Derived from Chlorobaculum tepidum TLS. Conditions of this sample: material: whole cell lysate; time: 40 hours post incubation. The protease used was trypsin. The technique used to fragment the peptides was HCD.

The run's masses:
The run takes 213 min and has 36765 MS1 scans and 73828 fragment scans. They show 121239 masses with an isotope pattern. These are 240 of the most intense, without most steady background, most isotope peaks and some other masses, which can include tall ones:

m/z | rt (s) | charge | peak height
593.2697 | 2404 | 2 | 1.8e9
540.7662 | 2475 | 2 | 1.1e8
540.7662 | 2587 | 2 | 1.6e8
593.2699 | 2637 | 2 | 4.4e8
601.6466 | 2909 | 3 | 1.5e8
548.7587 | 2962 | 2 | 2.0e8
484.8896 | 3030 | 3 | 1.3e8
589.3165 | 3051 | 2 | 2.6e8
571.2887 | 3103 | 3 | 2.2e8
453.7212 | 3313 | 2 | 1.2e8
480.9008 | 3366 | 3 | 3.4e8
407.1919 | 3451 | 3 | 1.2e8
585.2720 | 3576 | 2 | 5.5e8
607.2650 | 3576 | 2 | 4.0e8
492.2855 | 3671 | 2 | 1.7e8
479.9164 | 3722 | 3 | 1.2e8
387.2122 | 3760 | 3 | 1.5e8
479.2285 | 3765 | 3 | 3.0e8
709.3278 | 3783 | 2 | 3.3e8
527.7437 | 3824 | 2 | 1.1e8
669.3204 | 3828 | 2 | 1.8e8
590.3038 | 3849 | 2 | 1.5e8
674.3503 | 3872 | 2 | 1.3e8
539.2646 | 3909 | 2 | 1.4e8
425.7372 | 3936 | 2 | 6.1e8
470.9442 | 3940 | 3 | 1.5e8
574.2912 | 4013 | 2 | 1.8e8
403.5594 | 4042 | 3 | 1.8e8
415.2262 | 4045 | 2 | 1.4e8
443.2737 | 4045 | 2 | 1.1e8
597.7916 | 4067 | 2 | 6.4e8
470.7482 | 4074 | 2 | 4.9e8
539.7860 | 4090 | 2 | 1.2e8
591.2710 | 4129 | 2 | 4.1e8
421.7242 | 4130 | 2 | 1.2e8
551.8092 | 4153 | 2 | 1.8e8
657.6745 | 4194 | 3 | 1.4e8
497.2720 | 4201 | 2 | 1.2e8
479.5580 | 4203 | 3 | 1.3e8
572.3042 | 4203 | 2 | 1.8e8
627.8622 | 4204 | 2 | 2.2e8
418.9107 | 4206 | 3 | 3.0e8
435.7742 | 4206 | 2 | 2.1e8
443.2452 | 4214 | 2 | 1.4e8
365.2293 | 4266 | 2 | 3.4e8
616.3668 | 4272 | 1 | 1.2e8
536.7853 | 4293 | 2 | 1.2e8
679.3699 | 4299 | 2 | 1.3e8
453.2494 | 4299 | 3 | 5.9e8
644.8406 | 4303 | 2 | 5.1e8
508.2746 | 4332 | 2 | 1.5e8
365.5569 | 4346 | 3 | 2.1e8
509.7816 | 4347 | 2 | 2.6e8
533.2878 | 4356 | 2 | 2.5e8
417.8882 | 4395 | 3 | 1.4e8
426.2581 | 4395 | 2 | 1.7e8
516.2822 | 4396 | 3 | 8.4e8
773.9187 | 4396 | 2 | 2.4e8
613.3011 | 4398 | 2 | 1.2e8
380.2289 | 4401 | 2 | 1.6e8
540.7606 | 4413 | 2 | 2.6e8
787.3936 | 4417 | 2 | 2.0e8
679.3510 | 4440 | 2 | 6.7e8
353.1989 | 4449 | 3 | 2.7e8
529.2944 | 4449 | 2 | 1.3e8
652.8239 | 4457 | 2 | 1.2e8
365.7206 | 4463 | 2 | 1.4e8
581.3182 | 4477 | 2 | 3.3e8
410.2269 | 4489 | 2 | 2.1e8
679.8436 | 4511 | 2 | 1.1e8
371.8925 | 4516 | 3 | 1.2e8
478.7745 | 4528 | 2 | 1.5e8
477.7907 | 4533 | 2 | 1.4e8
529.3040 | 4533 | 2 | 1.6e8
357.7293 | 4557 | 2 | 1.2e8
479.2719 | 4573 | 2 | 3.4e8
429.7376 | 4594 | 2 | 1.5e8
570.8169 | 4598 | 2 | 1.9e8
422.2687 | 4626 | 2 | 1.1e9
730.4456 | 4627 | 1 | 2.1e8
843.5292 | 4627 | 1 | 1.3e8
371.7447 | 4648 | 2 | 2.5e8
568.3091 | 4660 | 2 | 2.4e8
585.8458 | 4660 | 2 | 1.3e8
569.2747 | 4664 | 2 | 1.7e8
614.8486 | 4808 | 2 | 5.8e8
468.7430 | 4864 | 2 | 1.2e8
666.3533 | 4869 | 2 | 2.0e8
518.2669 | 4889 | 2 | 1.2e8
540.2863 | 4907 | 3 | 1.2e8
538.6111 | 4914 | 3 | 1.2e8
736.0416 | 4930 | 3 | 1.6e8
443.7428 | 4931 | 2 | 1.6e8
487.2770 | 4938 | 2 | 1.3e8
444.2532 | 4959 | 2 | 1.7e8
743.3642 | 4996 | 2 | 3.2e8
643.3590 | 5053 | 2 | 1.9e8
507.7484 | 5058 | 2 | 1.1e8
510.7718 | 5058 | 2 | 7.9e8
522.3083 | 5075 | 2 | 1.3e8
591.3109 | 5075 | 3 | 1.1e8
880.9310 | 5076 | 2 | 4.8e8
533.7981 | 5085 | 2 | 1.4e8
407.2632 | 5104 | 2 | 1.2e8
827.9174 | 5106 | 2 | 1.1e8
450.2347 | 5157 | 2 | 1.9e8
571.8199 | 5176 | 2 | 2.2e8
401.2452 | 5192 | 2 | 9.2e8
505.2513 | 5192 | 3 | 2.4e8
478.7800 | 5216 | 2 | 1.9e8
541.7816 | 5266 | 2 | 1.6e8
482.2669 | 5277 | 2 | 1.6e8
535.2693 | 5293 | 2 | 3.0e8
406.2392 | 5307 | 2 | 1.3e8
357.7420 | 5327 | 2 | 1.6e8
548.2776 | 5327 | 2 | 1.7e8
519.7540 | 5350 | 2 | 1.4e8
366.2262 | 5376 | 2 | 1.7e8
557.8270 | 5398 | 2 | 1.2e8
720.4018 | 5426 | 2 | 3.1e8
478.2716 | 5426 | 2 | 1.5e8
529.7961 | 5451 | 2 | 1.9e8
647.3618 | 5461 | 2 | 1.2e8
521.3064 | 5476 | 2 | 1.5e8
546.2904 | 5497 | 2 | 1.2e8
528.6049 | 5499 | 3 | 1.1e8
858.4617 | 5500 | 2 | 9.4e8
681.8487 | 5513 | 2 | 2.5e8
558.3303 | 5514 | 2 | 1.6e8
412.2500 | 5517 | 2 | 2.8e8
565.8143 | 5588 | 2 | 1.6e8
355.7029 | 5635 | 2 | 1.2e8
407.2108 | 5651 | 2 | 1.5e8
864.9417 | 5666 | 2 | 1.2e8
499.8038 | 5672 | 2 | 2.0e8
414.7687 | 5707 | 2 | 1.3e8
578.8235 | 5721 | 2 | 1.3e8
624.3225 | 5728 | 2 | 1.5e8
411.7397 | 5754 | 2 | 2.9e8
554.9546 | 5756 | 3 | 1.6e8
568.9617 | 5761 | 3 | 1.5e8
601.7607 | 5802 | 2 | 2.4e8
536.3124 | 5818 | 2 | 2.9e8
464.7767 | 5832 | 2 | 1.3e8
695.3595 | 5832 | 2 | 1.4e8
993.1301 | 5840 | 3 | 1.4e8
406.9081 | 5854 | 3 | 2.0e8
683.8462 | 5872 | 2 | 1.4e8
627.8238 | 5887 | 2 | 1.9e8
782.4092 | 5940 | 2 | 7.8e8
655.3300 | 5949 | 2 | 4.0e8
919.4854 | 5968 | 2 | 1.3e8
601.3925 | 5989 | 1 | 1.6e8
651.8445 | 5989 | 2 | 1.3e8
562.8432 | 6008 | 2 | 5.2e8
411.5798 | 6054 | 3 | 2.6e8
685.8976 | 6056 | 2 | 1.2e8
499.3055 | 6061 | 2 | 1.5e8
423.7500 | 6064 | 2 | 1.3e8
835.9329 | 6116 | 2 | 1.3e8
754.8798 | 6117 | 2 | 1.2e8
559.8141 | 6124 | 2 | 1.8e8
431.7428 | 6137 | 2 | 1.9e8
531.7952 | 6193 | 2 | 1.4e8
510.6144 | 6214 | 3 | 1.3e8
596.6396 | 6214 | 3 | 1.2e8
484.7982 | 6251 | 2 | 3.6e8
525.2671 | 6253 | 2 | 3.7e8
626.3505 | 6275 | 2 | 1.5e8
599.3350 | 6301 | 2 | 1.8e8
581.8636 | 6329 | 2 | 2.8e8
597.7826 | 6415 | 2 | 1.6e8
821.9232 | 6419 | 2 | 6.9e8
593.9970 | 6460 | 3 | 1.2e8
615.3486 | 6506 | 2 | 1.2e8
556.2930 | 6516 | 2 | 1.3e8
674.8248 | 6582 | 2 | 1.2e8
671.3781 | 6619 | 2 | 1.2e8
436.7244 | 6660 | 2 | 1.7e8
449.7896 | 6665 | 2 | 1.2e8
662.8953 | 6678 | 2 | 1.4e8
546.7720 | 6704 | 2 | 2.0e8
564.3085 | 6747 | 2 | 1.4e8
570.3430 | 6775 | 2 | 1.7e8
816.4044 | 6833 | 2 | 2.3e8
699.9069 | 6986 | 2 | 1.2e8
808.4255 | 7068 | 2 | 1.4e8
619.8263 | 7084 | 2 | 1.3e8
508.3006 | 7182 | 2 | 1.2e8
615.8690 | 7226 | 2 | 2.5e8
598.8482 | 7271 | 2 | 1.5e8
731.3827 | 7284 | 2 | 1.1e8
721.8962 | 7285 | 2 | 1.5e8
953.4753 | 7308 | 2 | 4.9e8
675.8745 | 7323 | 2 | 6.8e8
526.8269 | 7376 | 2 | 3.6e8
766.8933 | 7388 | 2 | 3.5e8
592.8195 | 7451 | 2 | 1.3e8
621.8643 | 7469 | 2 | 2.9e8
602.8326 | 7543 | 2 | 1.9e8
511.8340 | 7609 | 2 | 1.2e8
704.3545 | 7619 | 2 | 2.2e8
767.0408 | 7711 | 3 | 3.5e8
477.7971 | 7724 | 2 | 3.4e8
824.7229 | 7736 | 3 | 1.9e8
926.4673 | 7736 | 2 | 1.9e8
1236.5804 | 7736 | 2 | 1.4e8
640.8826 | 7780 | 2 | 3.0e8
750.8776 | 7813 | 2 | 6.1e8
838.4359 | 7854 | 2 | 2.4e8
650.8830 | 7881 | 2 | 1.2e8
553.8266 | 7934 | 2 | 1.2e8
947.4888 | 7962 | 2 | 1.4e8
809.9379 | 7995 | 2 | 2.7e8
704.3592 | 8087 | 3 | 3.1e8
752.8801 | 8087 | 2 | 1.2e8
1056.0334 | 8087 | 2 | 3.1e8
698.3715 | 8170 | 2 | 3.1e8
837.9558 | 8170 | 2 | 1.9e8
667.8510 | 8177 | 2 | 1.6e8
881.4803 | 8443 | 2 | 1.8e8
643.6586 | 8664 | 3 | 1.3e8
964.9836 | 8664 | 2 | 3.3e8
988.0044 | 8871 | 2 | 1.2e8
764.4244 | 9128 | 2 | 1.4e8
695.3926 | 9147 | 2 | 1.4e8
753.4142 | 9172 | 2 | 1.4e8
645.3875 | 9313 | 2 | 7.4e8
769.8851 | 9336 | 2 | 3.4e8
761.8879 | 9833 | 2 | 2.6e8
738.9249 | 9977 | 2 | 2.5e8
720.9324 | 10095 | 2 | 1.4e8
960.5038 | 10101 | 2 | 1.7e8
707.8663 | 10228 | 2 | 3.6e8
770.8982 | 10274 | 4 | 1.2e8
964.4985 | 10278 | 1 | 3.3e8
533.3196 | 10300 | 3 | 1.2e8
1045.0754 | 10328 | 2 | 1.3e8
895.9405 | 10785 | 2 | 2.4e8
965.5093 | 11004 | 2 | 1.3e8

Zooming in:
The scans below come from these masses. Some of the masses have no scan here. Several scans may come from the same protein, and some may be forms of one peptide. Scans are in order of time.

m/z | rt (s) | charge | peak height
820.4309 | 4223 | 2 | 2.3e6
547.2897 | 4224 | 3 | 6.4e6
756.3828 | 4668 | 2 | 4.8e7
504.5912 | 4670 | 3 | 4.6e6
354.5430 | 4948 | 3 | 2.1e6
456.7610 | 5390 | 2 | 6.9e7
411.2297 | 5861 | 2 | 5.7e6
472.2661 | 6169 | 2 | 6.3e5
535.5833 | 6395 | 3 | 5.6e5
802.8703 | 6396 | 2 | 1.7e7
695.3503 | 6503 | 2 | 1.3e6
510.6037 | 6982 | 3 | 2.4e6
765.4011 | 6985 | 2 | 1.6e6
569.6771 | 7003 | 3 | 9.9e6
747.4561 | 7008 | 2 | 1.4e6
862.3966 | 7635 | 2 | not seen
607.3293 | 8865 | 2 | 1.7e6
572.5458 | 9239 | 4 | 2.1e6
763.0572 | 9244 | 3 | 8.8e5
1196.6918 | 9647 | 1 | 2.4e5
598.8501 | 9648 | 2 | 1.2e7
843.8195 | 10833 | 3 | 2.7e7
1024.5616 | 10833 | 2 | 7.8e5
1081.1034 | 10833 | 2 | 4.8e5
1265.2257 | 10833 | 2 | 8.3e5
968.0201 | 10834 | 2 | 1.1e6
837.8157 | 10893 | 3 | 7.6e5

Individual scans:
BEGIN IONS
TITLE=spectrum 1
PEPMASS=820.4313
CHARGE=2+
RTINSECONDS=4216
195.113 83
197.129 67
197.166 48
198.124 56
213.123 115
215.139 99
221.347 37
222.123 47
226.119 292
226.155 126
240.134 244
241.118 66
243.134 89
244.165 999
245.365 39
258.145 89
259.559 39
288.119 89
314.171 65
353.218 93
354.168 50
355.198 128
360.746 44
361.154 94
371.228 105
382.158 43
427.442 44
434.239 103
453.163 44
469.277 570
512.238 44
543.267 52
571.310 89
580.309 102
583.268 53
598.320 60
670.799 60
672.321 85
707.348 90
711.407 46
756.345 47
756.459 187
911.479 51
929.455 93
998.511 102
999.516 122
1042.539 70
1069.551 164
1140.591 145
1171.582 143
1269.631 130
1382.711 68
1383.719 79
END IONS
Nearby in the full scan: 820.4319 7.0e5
Shortlist:
  KEIEAASAELEPQPK (very strong, 99%)
Fragment annotation:
244.165,y_2+
469.277,y_4+
226.119,int PQ
240.134,b_2-H2O+
1069.551,y_10+
1140.591,y_11+
1171.582,b_11+
1269.631,y_12+
355.198,y_3-NH3+
226.155,y_2-H2O+
999.516,y_9+ isotope
371.228,b_3+
580.309,y_5-H2O+
998.511,y_9+
215.139,int EI-CO
929.455,b_9+
353.218,b_3-H2O+
288.119,int SAE
243.134,int EI
258.145,b_2+
571.310,b_5+
1383.719,y_13+ isotope
1042.539,b_10+
1382.711,y_13+
241.118,b_2-NH3+
314.171,int IEA
598.320,y_5+
198.124,int PQ-CO
911.479,y_8+
711.407,y_6+

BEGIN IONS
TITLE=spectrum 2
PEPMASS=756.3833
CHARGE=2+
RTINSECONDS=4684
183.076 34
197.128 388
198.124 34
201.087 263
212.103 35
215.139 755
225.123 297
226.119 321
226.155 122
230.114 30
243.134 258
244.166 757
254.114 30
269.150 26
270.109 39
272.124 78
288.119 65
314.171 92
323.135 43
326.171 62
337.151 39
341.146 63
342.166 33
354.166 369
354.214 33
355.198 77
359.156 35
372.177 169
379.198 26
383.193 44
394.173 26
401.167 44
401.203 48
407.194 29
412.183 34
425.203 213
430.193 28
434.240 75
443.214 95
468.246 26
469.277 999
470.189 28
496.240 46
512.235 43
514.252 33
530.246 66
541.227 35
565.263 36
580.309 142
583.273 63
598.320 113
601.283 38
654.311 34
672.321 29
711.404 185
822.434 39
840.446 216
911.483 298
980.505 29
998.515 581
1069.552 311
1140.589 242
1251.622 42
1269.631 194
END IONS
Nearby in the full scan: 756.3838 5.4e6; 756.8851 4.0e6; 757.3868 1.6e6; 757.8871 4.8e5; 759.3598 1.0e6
Against scan 1, this peptide measures about 128.10 Da lighter. Shared peaks include scan 1's y_4+, y_5+, y_6+, y_8+, y_9+, y_10+, y_11+ and y_12+. Shifted by that mass: scan 1's b_3+ to 243.134 (b_2+ here), b_5+ to 443.214 (b_4+ here).
Shortlist:
  EIEAASAELEPQPK (very strong, 99%)
Fragment annotation:
469.277,y_4+
244.166,y_2+
215.139,a_2+
998.515,y_9+
354.166,b_3-H2O+
226.119,int PQ
1069.552,y_10+
911.483,y_8+
225.123,b_2-H2O+
201.087,int EA
243.134,b_2+
1140.589,y_11+
840.446,y_7+
425.203,b_4-H2O+
1269.631,y_12+
711.404,y_6+
372.177,b_3+
580.309,y_5-H2O+
226.155,y_2-H2O+
598.320,y_5+
443.214,b_4+
314.171,int IEA
272.124,int EAA
355.198,y_3-NH3+
288.119,int SAE
583.273,b_6-H2O+
401.203,int SAEL
496.240,b_5-H2O+
1251.622,y_12-H2O+
270.109,int SAE-H2O
822.434,y_7-H2O+
601.283,b_6+
359.156,int EAAS
212.103,int AAS-H2O
654.311,b_7-H2O+
198.124,int PQ-CO
183.076,int EA-H2O
354.214,y_3-H2O+
514.252,b_5+
230.114,int AAS
254.114,int EAA-H2O
672.321,b_7+
980.505,y_9-H2O+
468.246,int LEPQ

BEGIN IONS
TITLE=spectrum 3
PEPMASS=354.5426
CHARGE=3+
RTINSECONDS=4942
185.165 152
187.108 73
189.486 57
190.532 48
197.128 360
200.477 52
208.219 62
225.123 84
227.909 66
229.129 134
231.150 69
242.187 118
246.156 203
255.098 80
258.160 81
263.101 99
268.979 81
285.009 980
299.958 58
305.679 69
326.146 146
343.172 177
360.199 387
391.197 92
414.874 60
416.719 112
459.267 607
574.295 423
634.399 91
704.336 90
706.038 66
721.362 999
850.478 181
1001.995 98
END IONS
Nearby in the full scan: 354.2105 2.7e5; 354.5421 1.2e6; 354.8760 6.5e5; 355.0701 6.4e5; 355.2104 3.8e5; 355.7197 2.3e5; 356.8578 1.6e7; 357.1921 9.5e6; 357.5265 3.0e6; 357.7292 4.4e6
Shortlist:
  VLKFDVNAR (very strong, 99%)
Fragment annotation:
721.362,y_6+
459.267,y_4+
574.295,y_5+
360.199,y_3+
246.156,y_2+
343.172,y_3-NH3+
185.165,a_2+
229.129,y_2-NH3+
242.187,int LK
416.719,y_7-NH3++
263.101,int FD
391.197,int KFD
704.336,y_6-NH3+

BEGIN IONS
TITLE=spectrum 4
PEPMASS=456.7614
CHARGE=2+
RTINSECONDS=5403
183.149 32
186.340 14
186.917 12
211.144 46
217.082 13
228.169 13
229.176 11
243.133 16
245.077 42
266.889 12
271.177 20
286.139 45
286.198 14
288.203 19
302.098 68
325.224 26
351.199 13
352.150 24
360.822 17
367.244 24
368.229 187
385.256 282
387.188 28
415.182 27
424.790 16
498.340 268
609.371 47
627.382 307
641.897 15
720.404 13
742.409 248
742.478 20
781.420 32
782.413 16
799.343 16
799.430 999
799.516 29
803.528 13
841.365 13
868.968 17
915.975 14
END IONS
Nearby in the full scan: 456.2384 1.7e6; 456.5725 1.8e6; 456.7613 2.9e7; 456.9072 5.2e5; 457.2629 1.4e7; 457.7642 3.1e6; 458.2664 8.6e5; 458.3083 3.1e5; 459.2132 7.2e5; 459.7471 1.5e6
Shortlist:
  IGDELPLR (very strong, 99%)
Fragment annotation:
799.430,y_7+
627.382,y_5+
385.256,y_3+
498.340,y_4+
742.409,y_6+
368.229,y_3-NH3+
302.098,int GDE
609.371,y_5-H2O+
211.144,int LP
286.139,b_3+
245.077,int DE
781.420,y_7-H2O+
183.149,int LP-CO
387.188,a_4+
415.182,b_4+
367.244,y_3-H2O+
271.177,y_2-NH3+
288.203,y_2+
243.133,int EL
217.082,int DE-CO

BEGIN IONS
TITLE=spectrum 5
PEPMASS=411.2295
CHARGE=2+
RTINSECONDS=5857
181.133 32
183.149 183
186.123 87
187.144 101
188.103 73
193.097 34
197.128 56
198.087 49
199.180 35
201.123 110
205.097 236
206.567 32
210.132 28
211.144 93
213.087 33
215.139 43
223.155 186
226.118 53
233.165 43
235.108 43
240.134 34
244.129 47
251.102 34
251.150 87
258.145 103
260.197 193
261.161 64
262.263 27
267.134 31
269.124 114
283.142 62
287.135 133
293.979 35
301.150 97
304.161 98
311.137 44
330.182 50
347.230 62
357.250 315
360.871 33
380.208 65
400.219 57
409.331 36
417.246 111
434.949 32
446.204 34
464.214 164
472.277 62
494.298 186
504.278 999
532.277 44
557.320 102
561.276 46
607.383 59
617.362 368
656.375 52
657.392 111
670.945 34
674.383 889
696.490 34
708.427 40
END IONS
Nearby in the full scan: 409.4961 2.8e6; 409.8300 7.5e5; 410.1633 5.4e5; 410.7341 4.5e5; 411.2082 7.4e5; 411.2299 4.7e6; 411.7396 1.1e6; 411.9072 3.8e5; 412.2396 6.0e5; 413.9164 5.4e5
Shortlist:
  FGISLER (very strong, 99%)
Fragment annotation:
504.278,y_4+
674.383,y_6+
617.362,y_5+
205.097,b_2+
287.135,y_2-NH3+
417.246,y_3+
201.123,int IS
258.145,int GIS
304.161,y_2+
400.219,y_3-NH3+
656.375,y_6-H2O+
244.129,y_4-NH3++
240.134,int GIS-H2O

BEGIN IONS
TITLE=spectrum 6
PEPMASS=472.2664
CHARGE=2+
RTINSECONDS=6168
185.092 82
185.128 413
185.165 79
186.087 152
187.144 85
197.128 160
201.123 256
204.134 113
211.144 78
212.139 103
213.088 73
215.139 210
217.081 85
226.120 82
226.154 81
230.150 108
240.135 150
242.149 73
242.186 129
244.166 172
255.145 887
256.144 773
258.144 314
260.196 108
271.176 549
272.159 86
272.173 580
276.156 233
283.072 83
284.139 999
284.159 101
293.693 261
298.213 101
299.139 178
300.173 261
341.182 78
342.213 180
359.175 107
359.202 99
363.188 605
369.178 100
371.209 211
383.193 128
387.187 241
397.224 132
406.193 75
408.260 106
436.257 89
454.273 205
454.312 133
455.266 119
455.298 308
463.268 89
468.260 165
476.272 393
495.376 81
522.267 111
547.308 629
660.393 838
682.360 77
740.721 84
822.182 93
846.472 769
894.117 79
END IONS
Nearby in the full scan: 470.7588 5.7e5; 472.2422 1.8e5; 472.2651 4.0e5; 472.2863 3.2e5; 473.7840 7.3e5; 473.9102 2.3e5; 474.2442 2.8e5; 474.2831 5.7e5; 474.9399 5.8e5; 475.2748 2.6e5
Shortlist:
  PWIALSEK (very strong, 99%)
Fragment annotation:
284.139,b_2+
660.393,y_6+
256.144,a_2+
846.472,y_7+
547.308,y_5+
363.188,y_3+
185.128,int IA
476.272,y_4+
258.144,y_2-H2O+
300.173,int WI
201.123,int LS
276.156,y_2+
371.209,int WIA
468.260,b_4+
397.224,b_3+
298.213,int IAL
272.159,int ALS
217.081,int SE

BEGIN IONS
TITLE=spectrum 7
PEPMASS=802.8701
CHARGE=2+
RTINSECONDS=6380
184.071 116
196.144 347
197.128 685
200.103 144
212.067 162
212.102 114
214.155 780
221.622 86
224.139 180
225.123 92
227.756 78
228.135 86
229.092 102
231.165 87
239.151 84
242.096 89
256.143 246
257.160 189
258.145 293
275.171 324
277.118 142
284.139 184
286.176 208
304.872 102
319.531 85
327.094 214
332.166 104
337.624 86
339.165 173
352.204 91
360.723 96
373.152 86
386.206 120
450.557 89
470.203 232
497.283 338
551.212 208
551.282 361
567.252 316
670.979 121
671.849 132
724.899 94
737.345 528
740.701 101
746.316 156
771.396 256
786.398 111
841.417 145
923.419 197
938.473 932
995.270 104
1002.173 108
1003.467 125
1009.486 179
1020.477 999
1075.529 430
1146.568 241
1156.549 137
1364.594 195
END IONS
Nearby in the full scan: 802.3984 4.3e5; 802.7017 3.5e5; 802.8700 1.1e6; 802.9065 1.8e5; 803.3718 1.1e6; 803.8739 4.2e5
Shortlist:
  QINNDPWGEFEQK (strong, 90%)
Fragment annotation:
1020.477,y_8+
214.155,a_2+
737.345,y_6+
551.282,y_4+
275.171,y_2+
567.252,b_5-H2O+
258.145,y_2-NH3+
470.203,int PWGE
923.419,y_7+
257.160,y_2-H2O+
224.139,b_2-H2O+
339.165,b_3-NH3+
746.316,int PWGEFE
386.206,y_3-H2O+
225.123,b_2-NH3+
373.152,int WGE

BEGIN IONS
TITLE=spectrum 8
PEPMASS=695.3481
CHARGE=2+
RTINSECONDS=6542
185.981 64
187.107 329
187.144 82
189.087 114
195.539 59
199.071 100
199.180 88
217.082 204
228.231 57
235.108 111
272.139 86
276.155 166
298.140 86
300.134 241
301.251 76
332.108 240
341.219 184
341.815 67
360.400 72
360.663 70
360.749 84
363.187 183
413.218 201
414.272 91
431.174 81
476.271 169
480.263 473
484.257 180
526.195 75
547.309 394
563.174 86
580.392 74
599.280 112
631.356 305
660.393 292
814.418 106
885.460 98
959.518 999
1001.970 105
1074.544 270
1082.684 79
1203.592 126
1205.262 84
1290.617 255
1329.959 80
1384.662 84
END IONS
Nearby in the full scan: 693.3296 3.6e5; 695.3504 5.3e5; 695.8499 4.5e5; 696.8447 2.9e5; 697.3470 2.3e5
Against scan 6, the neutral mass is about 446.16 Da heavier. The peaks in common include scan 6's y_2+, y_3+, y_4+, y_5+ and y_6+.
Shortlist:
  VSEDPW(+15.99)IALSEK (moderate, 70%)
  another sequence or form (very weak, 30%)
Fragment annotation:
959.518,y_8+
480.263,y_8++
547.309,y_5+
187.107,b_2+
660.393,y_6+
1074.544,y_9+
1290.617,y_11+
300.134,int PW(+15.99)
332.108,int SED
217.082,int SE
413.218,int PW(+15.99)I
363.187,y_3+
484.257,int PW(+15.99)IA
476.271,y_4+
276.155,y_2+
1203.592,y_10+
189.087,int SE-CO
199.071,int SE-H2O
272.139,int PW(+15.99)-CO
298.140,b_3-H2O+
431.174,b_4+

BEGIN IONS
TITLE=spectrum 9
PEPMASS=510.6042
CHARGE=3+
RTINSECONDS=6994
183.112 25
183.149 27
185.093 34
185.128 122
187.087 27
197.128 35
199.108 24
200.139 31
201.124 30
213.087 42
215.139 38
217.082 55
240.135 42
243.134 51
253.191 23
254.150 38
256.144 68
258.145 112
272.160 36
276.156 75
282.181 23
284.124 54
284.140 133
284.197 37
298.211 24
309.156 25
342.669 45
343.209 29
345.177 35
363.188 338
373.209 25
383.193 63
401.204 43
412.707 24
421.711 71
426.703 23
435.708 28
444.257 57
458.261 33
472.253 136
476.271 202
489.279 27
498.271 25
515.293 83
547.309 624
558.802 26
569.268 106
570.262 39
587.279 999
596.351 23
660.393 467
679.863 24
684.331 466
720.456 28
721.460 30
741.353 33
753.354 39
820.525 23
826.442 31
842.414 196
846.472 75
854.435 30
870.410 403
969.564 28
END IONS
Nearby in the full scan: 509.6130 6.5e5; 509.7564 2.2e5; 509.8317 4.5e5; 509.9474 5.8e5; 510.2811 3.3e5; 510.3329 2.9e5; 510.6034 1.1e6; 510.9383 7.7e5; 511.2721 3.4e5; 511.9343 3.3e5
Against scan 6, this peptide measures about 586.27 Da heavier. Shared peaks include scan 6's y_2+, y_3+, y_4+, y_5+, y_6+ and y_7+. Moved by the same mass: scan 6's b_2+ to 870.410 (b_7+ here).
Shortlist:
  RVSEDPWIALSEK (very strong, 99%)
Fragment annotation:
587.279,b_5+
547.309,y_5+
660.393,y_6+
684.331,b_6+
870.410,b_7+
363.188,y_3+
476.271,y_4+
842.414,a_7+
472.253,b_4+
284.140,int PW
185.128,int IA
258.145,y_2-H2O+
569.268,b_5-H2O+
276.156,y_2+
846.472,y_7+
256.144,int PW-CO
444.257,a_4+
217.082,int SE
342.669,b_6++
401.204,int ALSE
213.087,int DP
254.150,int ALS-H2O
272.160,int ALS
345.177,y_3-H2O+
185.093,int DP-CO
458.261,y_4-H2O+
201.124,int LS
343.209,b_3+
435.708,b_7++
183.112,int LS-H2O
298.211,int IAL
426.703,b_7-H2O++

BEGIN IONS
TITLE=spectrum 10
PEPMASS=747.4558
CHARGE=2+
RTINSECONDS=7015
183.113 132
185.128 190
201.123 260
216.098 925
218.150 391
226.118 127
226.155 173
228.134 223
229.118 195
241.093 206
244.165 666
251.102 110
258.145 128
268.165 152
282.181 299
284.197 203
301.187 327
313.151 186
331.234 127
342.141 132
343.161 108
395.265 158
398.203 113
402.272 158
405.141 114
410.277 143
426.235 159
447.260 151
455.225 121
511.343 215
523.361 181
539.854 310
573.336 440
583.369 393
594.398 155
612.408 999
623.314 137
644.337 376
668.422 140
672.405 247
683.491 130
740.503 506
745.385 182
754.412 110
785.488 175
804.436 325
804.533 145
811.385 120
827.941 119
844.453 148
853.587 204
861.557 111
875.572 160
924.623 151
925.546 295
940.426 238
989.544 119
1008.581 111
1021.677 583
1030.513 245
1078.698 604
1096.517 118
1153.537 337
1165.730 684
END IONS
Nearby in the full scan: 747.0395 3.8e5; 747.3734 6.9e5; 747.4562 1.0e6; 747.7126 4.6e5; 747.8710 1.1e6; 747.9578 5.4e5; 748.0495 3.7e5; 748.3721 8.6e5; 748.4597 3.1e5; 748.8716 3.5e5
Shortlist:
  TGGLSGPAIKPIALAK (very strong, 99%)
Fragment annotation:
612.408,y_6+
216.098,b_3+
1165.730,y_12+
1078.698,y_11+
1021.677,y_10+
740.503,y_7+
573.336,b_13-H2O++
583.369,y_12++
218.150,y_2+
539.854,y_11++
282.181,int PAI
201.123,y_2-NH3+
228.134,int GGL
511.343,y_10++
853.587,y_8+
185.128,int AI
313.151,int SGPA
226.155,int KP
395.265,int PIAL
402.272,y_4+
924.623,y_9+
410.277,int PAIK
668.422,y_14++
623.314,b_8-H2O+
258.145,int GLS
226.118,int GPA
331.234,y_3+
455.225,b_6-H2O+
398.203,b_5-H2O+
754.412,b_9+

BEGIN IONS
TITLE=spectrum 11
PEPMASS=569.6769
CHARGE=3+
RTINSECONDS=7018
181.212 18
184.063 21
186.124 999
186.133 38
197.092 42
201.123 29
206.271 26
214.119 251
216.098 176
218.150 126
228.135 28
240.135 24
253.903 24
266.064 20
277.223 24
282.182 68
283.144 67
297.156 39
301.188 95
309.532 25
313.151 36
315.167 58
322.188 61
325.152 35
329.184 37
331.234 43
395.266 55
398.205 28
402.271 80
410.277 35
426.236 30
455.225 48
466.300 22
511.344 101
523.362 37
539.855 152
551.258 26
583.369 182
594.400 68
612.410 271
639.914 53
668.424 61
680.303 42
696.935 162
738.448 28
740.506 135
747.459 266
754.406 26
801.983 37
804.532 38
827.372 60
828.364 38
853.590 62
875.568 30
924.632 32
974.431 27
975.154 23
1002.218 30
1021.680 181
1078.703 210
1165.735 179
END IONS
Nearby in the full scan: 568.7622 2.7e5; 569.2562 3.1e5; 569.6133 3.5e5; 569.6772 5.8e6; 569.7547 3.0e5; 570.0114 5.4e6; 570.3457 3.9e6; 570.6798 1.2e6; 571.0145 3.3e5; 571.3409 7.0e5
Against scan 10, this peptide measures about 213.11 Da heavier. The peaks in common include that scan's y_9+, y_10+, y_10++, y_11+, y_11++, y_12+, y_12++ and y_14++.
Shortlist:
  NVTGGLSGPAIKPIALAK (very strong, 99%)
Fragment annotation:
186.124,a_2+
612.410,y_6+
747.459,y_16++
214.119,b_2+
1078.703,y_11+
583.369,y_12++
1021.680,y_10+
1165.735,y_12+
216.098,int TGG
696.935,y_15++
539.855,y_11++
740.506,y_7+
218.150,y_2+
511.344,y_10++
402.271,y_4+
282.182,int PAI
853.590,y_8+
668.424,y_14++
315.167,b_3+
395.266,int PIAL
639.914,y_13++
331.234,y_3+
197.092,b_2-NH3+
297.156,b_3-H2O+
329.184,int TGGL
313.151,int SGPA
410.277,int PAIK
924.632,y_9+
201.123,y_2-NH3+
228.135,int GGL
738.448,y_16-H2O++

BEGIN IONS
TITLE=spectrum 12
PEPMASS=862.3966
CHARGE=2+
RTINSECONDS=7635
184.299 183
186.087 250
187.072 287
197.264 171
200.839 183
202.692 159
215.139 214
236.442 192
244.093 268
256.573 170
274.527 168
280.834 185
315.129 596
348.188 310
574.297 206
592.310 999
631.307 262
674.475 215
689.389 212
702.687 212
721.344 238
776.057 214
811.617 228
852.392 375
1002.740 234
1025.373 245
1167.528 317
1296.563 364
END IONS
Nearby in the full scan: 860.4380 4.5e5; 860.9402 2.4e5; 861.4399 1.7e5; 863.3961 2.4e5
Shortlist:
  AGGEIEDSIMEPFSNK (very strong, 99%)
Fragment annotation:
592.310,y_5+
315.129,b_4+
852.392,y_7+
1296.563,y_11+
1167.528,y_10+
348.188,y_3+
187.072,int GE
244.093,int GGE
186.087,b_3+
721.344,y_6+
574.297,y_5-H2O+

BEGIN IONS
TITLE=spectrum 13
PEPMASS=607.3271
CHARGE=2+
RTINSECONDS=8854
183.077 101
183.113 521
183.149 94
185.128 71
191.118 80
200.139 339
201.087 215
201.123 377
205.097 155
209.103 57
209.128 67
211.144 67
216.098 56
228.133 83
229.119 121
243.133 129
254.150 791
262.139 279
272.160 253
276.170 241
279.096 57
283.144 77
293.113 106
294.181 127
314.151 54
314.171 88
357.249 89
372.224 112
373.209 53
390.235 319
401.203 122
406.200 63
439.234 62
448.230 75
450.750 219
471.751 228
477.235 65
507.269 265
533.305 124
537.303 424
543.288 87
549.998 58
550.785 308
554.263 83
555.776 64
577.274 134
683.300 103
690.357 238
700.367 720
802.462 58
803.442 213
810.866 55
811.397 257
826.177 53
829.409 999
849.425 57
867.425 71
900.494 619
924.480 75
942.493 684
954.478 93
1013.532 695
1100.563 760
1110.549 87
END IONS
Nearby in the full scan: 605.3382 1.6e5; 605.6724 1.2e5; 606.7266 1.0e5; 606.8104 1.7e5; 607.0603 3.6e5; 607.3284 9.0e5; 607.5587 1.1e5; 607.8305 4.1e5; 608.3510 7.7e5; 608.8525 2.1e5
Shortlist:
  LSALEYFKDK (very strong, 99%)
Fragment annotation:
829.409,y_6+
254.150,b_3-H2O+
1100.563,y_9+
700.367,y_5+
1013.532,y_8+
942.493,y_7+
183.113,b_2-H2O+
537.303,y_4+
201.123,b_2+
390.235,y_3+
550.785,y_9++
262.139,y_2+
507.269,y_8++
811.397,y_6-H2O+
272.160,b_3+
276.170,int FK
471.751,y_7++
243.133,int LE
401.203,int SALE
372.224,y_3-H2O+
293.113,int EY
314.171,int ALE
554.263,int YFKD
924.480,y_7-H2O+
185.128,int AL
477.235,int ALEY
406.200,y_6-H2O++
439.234,int YFK
373.209,y_3-NH3+

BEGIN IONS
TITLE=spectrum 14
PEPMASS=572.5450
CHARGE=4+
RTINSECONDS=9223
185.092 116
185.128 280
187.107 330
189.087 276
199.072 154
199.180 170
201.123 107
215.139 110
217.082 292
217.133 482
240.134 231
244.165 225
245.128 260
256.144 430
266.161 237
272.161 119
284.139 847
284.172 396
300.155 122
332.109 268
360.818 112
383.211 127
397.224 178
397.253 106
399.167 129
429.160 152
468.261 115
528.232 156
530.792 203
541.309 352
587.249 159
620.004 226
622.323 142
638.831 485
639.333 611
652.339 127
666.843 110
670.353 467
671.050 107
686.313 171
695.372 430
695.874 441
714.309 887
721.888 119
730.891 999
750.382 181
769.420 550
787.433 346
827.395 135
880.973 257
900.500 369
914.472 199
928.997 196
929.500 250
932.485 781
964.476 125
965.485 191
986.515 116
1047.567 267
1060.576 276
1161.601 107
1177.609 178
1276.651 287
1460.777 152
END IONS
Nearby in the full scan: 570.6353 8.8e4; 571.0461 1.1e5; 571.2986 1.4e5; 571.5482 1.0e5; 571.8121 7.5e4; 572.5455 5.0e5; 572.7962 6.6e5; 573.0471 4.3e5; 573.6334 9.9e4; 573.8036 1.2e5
Shortlist:
  VSEDPWIALSEKYVEGSLHK (very strong, 99%)
Fragment annotation:
730.891,y_13++
714.309,b_6+
284.139,int PW
932.485,y_8+
639.333,y_11++ isotope
769.420,y_7+
638.831,y_11++
670.353,y_6+
695.874,y_12++ isotope
256.144,int PW-CO
695.372,y_12++
284.172,y_2+
541.309,y_5+
787.433,y_14++
187.107,b_2+
217.082,int SE
1276.651,y_11+
185.128,int IA
189.087,int SE-CO
1060.576,y_9+
332.109,int SED
929.500,y_16++ isotope
266.161,y_2-H2O+
530.792,y_9++
914.472,y_8-H2O+
928.997,y_16++
397.224,int PWI
686.313,a_6+
528.232,b_5+
199.072,int SE-H2O
1460.777,y_13+
429.160,int SEDP
827.395,b_7+
399.167,int DPW
652.339,y_6-H2O+
272.161,int ALS
721.888,y_13-H2O++
986.515,y_17++
468.261,int PWIA
201.123,int LS
397.253,y_3+

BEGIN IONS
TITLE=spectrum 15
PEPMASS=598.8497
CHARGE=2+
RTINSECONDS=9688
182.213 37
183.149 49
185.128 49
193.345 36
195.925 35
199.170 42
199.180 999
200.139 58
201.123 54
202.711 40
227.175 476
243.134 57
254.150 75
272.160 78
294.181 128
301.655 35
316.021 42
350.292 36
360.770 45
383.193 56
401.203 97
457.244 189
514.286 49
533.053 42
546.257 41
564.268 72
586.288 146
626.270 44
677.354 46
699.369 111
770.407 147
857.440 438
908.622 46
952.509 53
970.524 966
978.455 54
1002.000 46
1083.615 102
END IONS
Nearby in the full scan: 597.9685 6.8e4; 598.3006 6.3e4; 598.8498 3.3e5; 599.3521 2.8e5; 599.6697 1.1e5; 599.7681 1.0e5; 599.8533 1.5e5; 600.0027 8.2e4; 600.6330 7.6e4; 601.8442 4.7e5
Shortlist:
  IILSALEYFK (very strong, 99%)
Fragment annotation:
199.180,a_2+
970.524,y_8+
227.175,b_2+
857.440,y_7+
457.244,y_3+
770.407,y_6+
586.288,y_4+
294.181,y_2+
699.369,y_5+
1083.615,y_9+
401.203,int SALE
272.160,int LSA
254.150,int LSA-H2O
243.134,int LE
201.123,int LS
952.509,y_8-H2O+
185.128,int AL

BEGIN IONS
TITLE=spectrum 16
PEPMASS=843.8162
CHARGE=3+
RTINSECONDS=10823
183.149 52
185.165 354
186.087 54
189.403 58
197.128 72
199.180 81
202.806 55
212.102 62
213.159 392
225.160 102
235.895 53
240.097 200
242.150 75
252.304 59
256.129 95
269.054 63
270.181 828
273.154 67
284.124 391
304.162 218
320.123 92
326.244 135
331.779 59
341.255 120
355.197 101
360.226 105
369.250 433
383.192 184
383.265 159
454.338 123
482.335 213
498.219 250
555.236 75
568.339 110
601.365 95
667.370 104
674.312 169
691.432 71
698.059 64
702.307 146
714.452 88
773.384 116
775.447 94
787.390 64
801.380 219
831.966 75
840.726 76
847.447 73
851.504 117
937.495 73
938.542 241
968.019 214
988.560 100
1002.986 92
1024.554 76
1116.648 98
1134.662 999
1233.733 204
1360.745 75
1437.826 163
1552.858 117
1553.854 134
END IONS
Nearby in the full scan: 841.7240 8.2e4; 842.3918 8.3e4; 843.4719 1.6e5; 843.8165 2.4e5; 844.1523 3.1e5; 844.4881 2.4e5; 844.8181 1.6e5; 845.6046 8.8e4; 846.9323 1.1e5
Shortlist:
  GVIVILPGEVDGFVPVSHLLQGGVK (very strong, 99%)
Fragment annotation:
1134.662,y_11+
270.181,b_3+
369.250,b_4+
213.159,int VI
284.124,int PGE
185.165,int VI-CO
498.219,int PGEVD
938.542,y_9+
968.019,y_19++
482.335,b_5+
1233.733,y_12+
383.192,int PGEV
1437.826,y_14+
326.244,int IVI
1553.854,y_15+ isotope
454.338,a_5+
341.255,a_4+
1552.858,y_15+
851.504,y_8+
360.226,y_4+
1116.648,y_11-H2O+
601.365,y_6+
320.123,int DGF
714.452,y_7+
1024.554,y_20++
242.150,int LQ
197.128,int VP
186.087,int QG

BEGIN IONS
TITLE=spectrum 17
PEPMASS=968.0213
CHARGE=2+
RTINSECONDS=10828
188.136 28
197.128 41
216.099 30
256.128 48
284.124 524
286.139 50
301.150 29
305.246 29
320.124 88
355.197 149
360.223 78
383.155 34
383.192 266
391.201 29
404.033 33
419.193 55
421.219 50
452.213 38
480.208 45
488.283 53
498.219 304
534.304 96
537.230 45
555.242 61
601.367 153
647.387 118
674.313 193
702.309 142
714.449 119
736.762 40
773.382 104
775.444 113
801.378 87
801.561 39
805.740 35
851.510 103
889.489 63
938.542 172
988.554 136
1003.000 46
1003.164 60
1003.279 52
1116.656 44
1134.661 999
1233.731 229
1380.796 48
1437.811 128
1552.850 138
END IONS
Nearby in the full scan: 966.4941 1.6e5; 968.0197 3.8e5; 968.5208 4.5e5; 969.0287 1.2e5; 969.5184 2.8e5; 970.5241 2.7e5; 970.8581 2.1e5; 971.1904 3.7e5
Against scan 16, the neutral mass is about 594.40 Da lighter. The two peak together, so the shorter may have broken off the longer in the ion source. The peaks in common include scan 16's y_6+, y_7+, y_8+, y_9+, y_11+, y_12+, y_14+ and y_15+.
Shortlist:
  PGEVDGFVPVSHLLQGGVK (very strong, 99%)
Fragment annotation:
1134.661,y_11+
284.124,b_3+
498.219,b_5+
383.192,b_4+
1233.731,y_12+
674.313,a_7+
938.542,y_9+
601.367,y_6+
355.197,a_4+
702.309,b_7+
1552.850,y_15+
1437.811,y_14+
714.449,y_7+
647.387,int PVSHLL
773.382,a_8+
851.510,y_8+
534.304,int PVSHL
320.124,int DGF
801.378,b_8+
360.223,y_4+
555.242,b_6+
419.193,int VDGF
488.283,y_5+
286.139,int GEV
421.219,int PVSH
256.128,a_3+
1380.796,y_13+
480.208,b_5-H2O+
537.230,b_6-H2O+
1116.656,y_11-H2O+
197.128,int VP

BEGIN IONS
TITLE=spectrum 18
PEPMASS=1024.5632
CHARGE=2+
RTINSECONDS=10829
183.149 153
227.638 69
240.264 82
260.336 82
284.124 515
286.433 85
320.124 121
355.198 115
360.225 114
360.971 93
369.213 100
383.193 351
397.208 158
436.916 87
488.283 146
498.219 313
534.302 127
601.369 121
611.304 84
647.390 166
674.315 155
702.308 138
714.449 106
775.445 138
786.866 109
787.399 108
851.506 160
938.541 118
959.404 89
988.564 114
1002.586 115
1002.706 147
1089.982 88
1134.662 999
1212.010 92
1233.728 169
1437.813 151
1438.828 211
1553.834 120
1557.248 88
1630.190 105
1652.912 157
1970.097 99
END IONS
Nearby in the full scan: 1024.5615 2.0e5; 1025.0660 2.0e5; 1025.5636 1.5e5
Relative to scan 17, this peptide measures about 113.08 Da heavier. The two peak together, so the shorter may have broken off the longer in the ion source. Shared peaks include scan 17's y_5+, y_6+, y_7+, y_8+, y_9+, y_11+, y_12+ and y_14+. Shifted by that mass: scan 17's b_3+ to 397.208 (b_4+ here), b_5+ to 611.304 (b_6+ here).
Shortlist:
  LPGEVDGFVPVSHLLQGGVK (very strong, 99%)
Fragment annotation:
1134.662,y_11+
284.124,int PGE
383.193,int PGEV
498.219,int PGEVD
1438.828,y_14+ isotope
1233.728,y_12+
647.390,int PVSHLL
851.506,y_8+
397.208,b_4+
183.149,a_2+
1437.813,y_14+
488.283,y_5+
534.302,int PVSHL
601.369,y_6+
320.124,int DGF
938.541,y_9+
360.225,y_4+
714.449,y_7+
369.213,a_4+
611.304,b_6+

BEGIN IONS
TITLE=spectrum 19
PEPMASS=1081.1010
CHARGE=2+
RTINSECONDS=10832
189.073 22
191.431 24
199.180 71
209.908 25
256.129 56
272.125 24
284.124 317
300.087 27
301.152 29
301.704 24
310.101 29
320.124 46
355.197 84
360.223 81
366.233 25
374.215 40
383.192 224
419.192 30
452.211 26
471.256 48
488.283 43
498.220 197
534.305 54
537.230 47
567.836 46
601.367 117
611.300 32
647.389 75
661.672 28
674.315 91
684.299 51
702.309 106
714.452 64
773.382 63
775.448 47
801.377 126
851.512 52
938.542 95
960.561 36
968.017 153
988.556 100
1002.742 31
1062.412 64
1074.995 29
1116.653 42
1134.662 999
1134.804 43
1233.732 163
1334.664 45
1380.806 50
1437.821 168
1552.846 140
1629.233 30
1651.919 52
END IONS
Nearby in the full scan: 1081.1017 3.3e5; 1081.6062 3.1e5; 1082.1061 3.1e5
Compared with scan 18, this peptide measures about 113.08 Da heavier. The two peak together, so the shorter may have broken off the longer in the ion source. The peaks in common include that scan's y_5+, y_6+, y_7+, y_8+, y_9+, y_11+, y_12+ and y_14+.
Shortlist:
  ILPGEVDGFVPVSHLLQGGVK (very strong, 99%)
Fragment annotation:
1134.662,y_11+
284.124,int PGE
383.192,int PGEV
498.220,int PGEVD
1437.821,y_14+
1233.732,y_12+
968.017,y_19++
1552.846,y_15+
601.367,y_6+
938.542,y_9+
360.223,y_4+
647.389,int PVSHLL
199.180,a_2+
714.452,y_7+
534.305,int PVSHL
1651.919,y_16+
851.512,y_8+
1380.806,y_13+
471.256,y_5-NH3+
320.124,int DGF
567.836,y_11++
488.283,y_5+
1116.653,y_11-H2O+
419.192,int VDGF
272.125,int VDG

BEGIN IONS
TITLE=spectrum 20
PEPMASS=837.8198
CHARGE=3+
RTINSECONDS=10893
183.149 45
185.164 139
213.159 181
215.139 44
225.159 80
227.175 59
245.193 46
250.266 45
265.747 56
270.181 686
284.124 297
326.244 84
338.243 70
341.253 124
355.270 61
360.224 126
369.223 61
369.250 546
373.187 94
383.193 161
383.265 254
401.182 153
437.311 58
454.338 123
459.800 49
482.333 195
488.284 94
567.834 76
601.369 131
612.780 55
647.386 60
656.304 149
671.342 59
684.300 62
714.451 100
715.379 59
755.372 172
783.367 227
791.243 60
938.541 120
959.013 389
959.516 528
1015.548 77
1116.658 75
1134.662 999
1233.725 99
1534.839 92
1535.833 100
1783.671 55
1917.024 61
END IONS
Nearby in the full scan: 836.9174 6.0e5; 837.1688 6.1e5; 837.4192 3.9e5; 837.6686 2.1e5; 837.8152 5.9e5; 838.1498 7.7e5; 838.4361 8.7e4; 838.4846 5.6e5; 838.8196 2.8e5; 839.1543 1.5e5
Compared with scan 16, this peptide measures about 17.99 Da lighter. Recurring here: that scan's b_4+, b_5+, y_4+, y_6+, y_7+, y_9+, y_11+ and y_12+. Moved by the same mass, divided by the ion's charge: scan 16's y_15+ to 1534.839, y_19++ to 959.013, y_20++ to 1015.548.
Shortlist:
  GVIVILPGEVD(-18.01)GFVPVSHLLQGGVK (moderate, 70%)
  GVIVILPGE(-18.01)VDGFVPVSHLLQGGVK (very weak, 15%)
  another sequence or form (very weak, 15%)
Fragment annotation (top candidate):
1134.662,y_11+
270.181,b_3+
369.250,b_4+
959.516,y_19++ isotope
959.013,y_19++
284.124,int PGE
482.333,b_5+
213.159,int VI
383.193,int PGEV
401.182,int VD(-18.01)GF
185.164,int VI-CO
601.369,y_6+
360.224,y_4+
341.253,a_4+
454.338,a_5+
938.541,y_9+
714.451,y_7+
1535.833,y_15+ isotope
1233.725,y_12+
488.284,y_5+
1534.839,y_15+
326.244,int IVI
1015.548,y_20++
567.834,y_11++
1116.658,y_11-H2O+
1917.024,y_19+
647.386,int PVSHLL
227.175,int IL

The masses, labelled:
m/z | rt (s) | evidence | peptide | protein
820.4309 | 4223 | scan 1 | KEIEAASAELEPQPK | rpsA
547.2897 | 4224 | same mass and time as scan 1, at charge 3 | KEIEAASAELEPQPK | rpsA
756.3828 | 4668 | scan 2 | EIEAASAELEPQPK | rpsA
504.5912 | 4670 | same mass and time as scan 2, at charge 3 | EIEAASAELEPQPK | rpsA
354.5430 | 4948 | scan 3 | VLKFDVNAR | rpsA
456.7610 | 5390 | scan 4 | IGDELPLR | rpsA
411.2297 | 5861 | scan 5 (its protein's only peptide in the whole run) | FGISLER | CT0472 (rests on one peptide)
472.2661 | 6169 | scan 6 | PWIALSEK | rpsA
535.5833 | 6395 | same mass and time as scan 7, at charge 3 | QINNDPWGEFEQK | rpsA
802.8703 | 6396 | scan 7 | QINNDPWGEFEQK | rpsA
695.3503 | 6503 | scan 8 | VSEDPW(+15.99)IALSEK (uncertain) | rpsA, if the peptide is right
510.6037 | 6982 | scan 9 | RVSEDPWIALSEK | rpsA
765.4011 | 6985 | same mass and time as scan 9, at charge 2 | RVSEDPWIALSEK | rpsA
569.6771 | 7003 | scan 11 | NVTGGLSGPAIKPIALAK | pyrDI
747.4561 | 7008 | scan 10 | TGGLSGPAIKPIALAK | pyrDI
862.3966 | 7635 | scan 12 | AGGEIEDSIMEPFSNK | Transferase (Q8KC60)
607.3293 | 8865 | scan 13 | LSALEYFKDK | rpsA
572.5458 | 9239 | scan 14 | VSEDPWIALSEKYVEGSLHK | rpsA
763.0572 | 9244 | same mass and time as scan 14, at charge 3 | VSEDPWIALSEKYVEGSLHK | rpsA
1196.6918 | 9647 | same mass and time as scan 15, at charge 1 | IILSALEYFK | rpsA
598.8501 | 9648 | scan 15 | IILSALEYFK | rpsA
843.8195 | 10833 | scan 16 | GVIVILPGEVDGFVPVSHLLQGGVK | rpsA
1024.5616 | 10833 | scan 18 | LPGEVDGFVPVSHLLQGGVK | rpsA
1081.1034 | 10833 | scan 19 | ILPGEVDGFVPVSHLLQGGVK | rpsA
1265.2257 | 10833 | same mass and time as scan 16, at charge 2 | GVIVILPGEVDGFVPVSHLLQGGVK | rpsA
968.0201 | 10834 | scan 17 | PGEVDGFVPVSHLLQGGVK | rpsA
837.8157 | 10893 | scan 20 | GVIVILPGEVD(-18.01)GFVPVSHLLQGGVK (site uncertain) | rpsA

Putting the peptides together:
- Scans 1, 2, 3, 4, 6, 7, 9, 13, 14, 15, 16, 17, 18, 19 and 20: 14 peptides of 30S ribosomal protein S1 (rpsA, Q8KFN4). These scans cover residues 339-359, 410-418, 426-438, 456-480, 488-495, 506-517 and 534-548 of its 550 residues. Scan 8 may belong here too.
- Scans 10 and 11: 2 peptides of Dihydroorotate dehydrogenase (pyrDI, Q8KC29). These scans cover residues 212-229 of its 305 residues.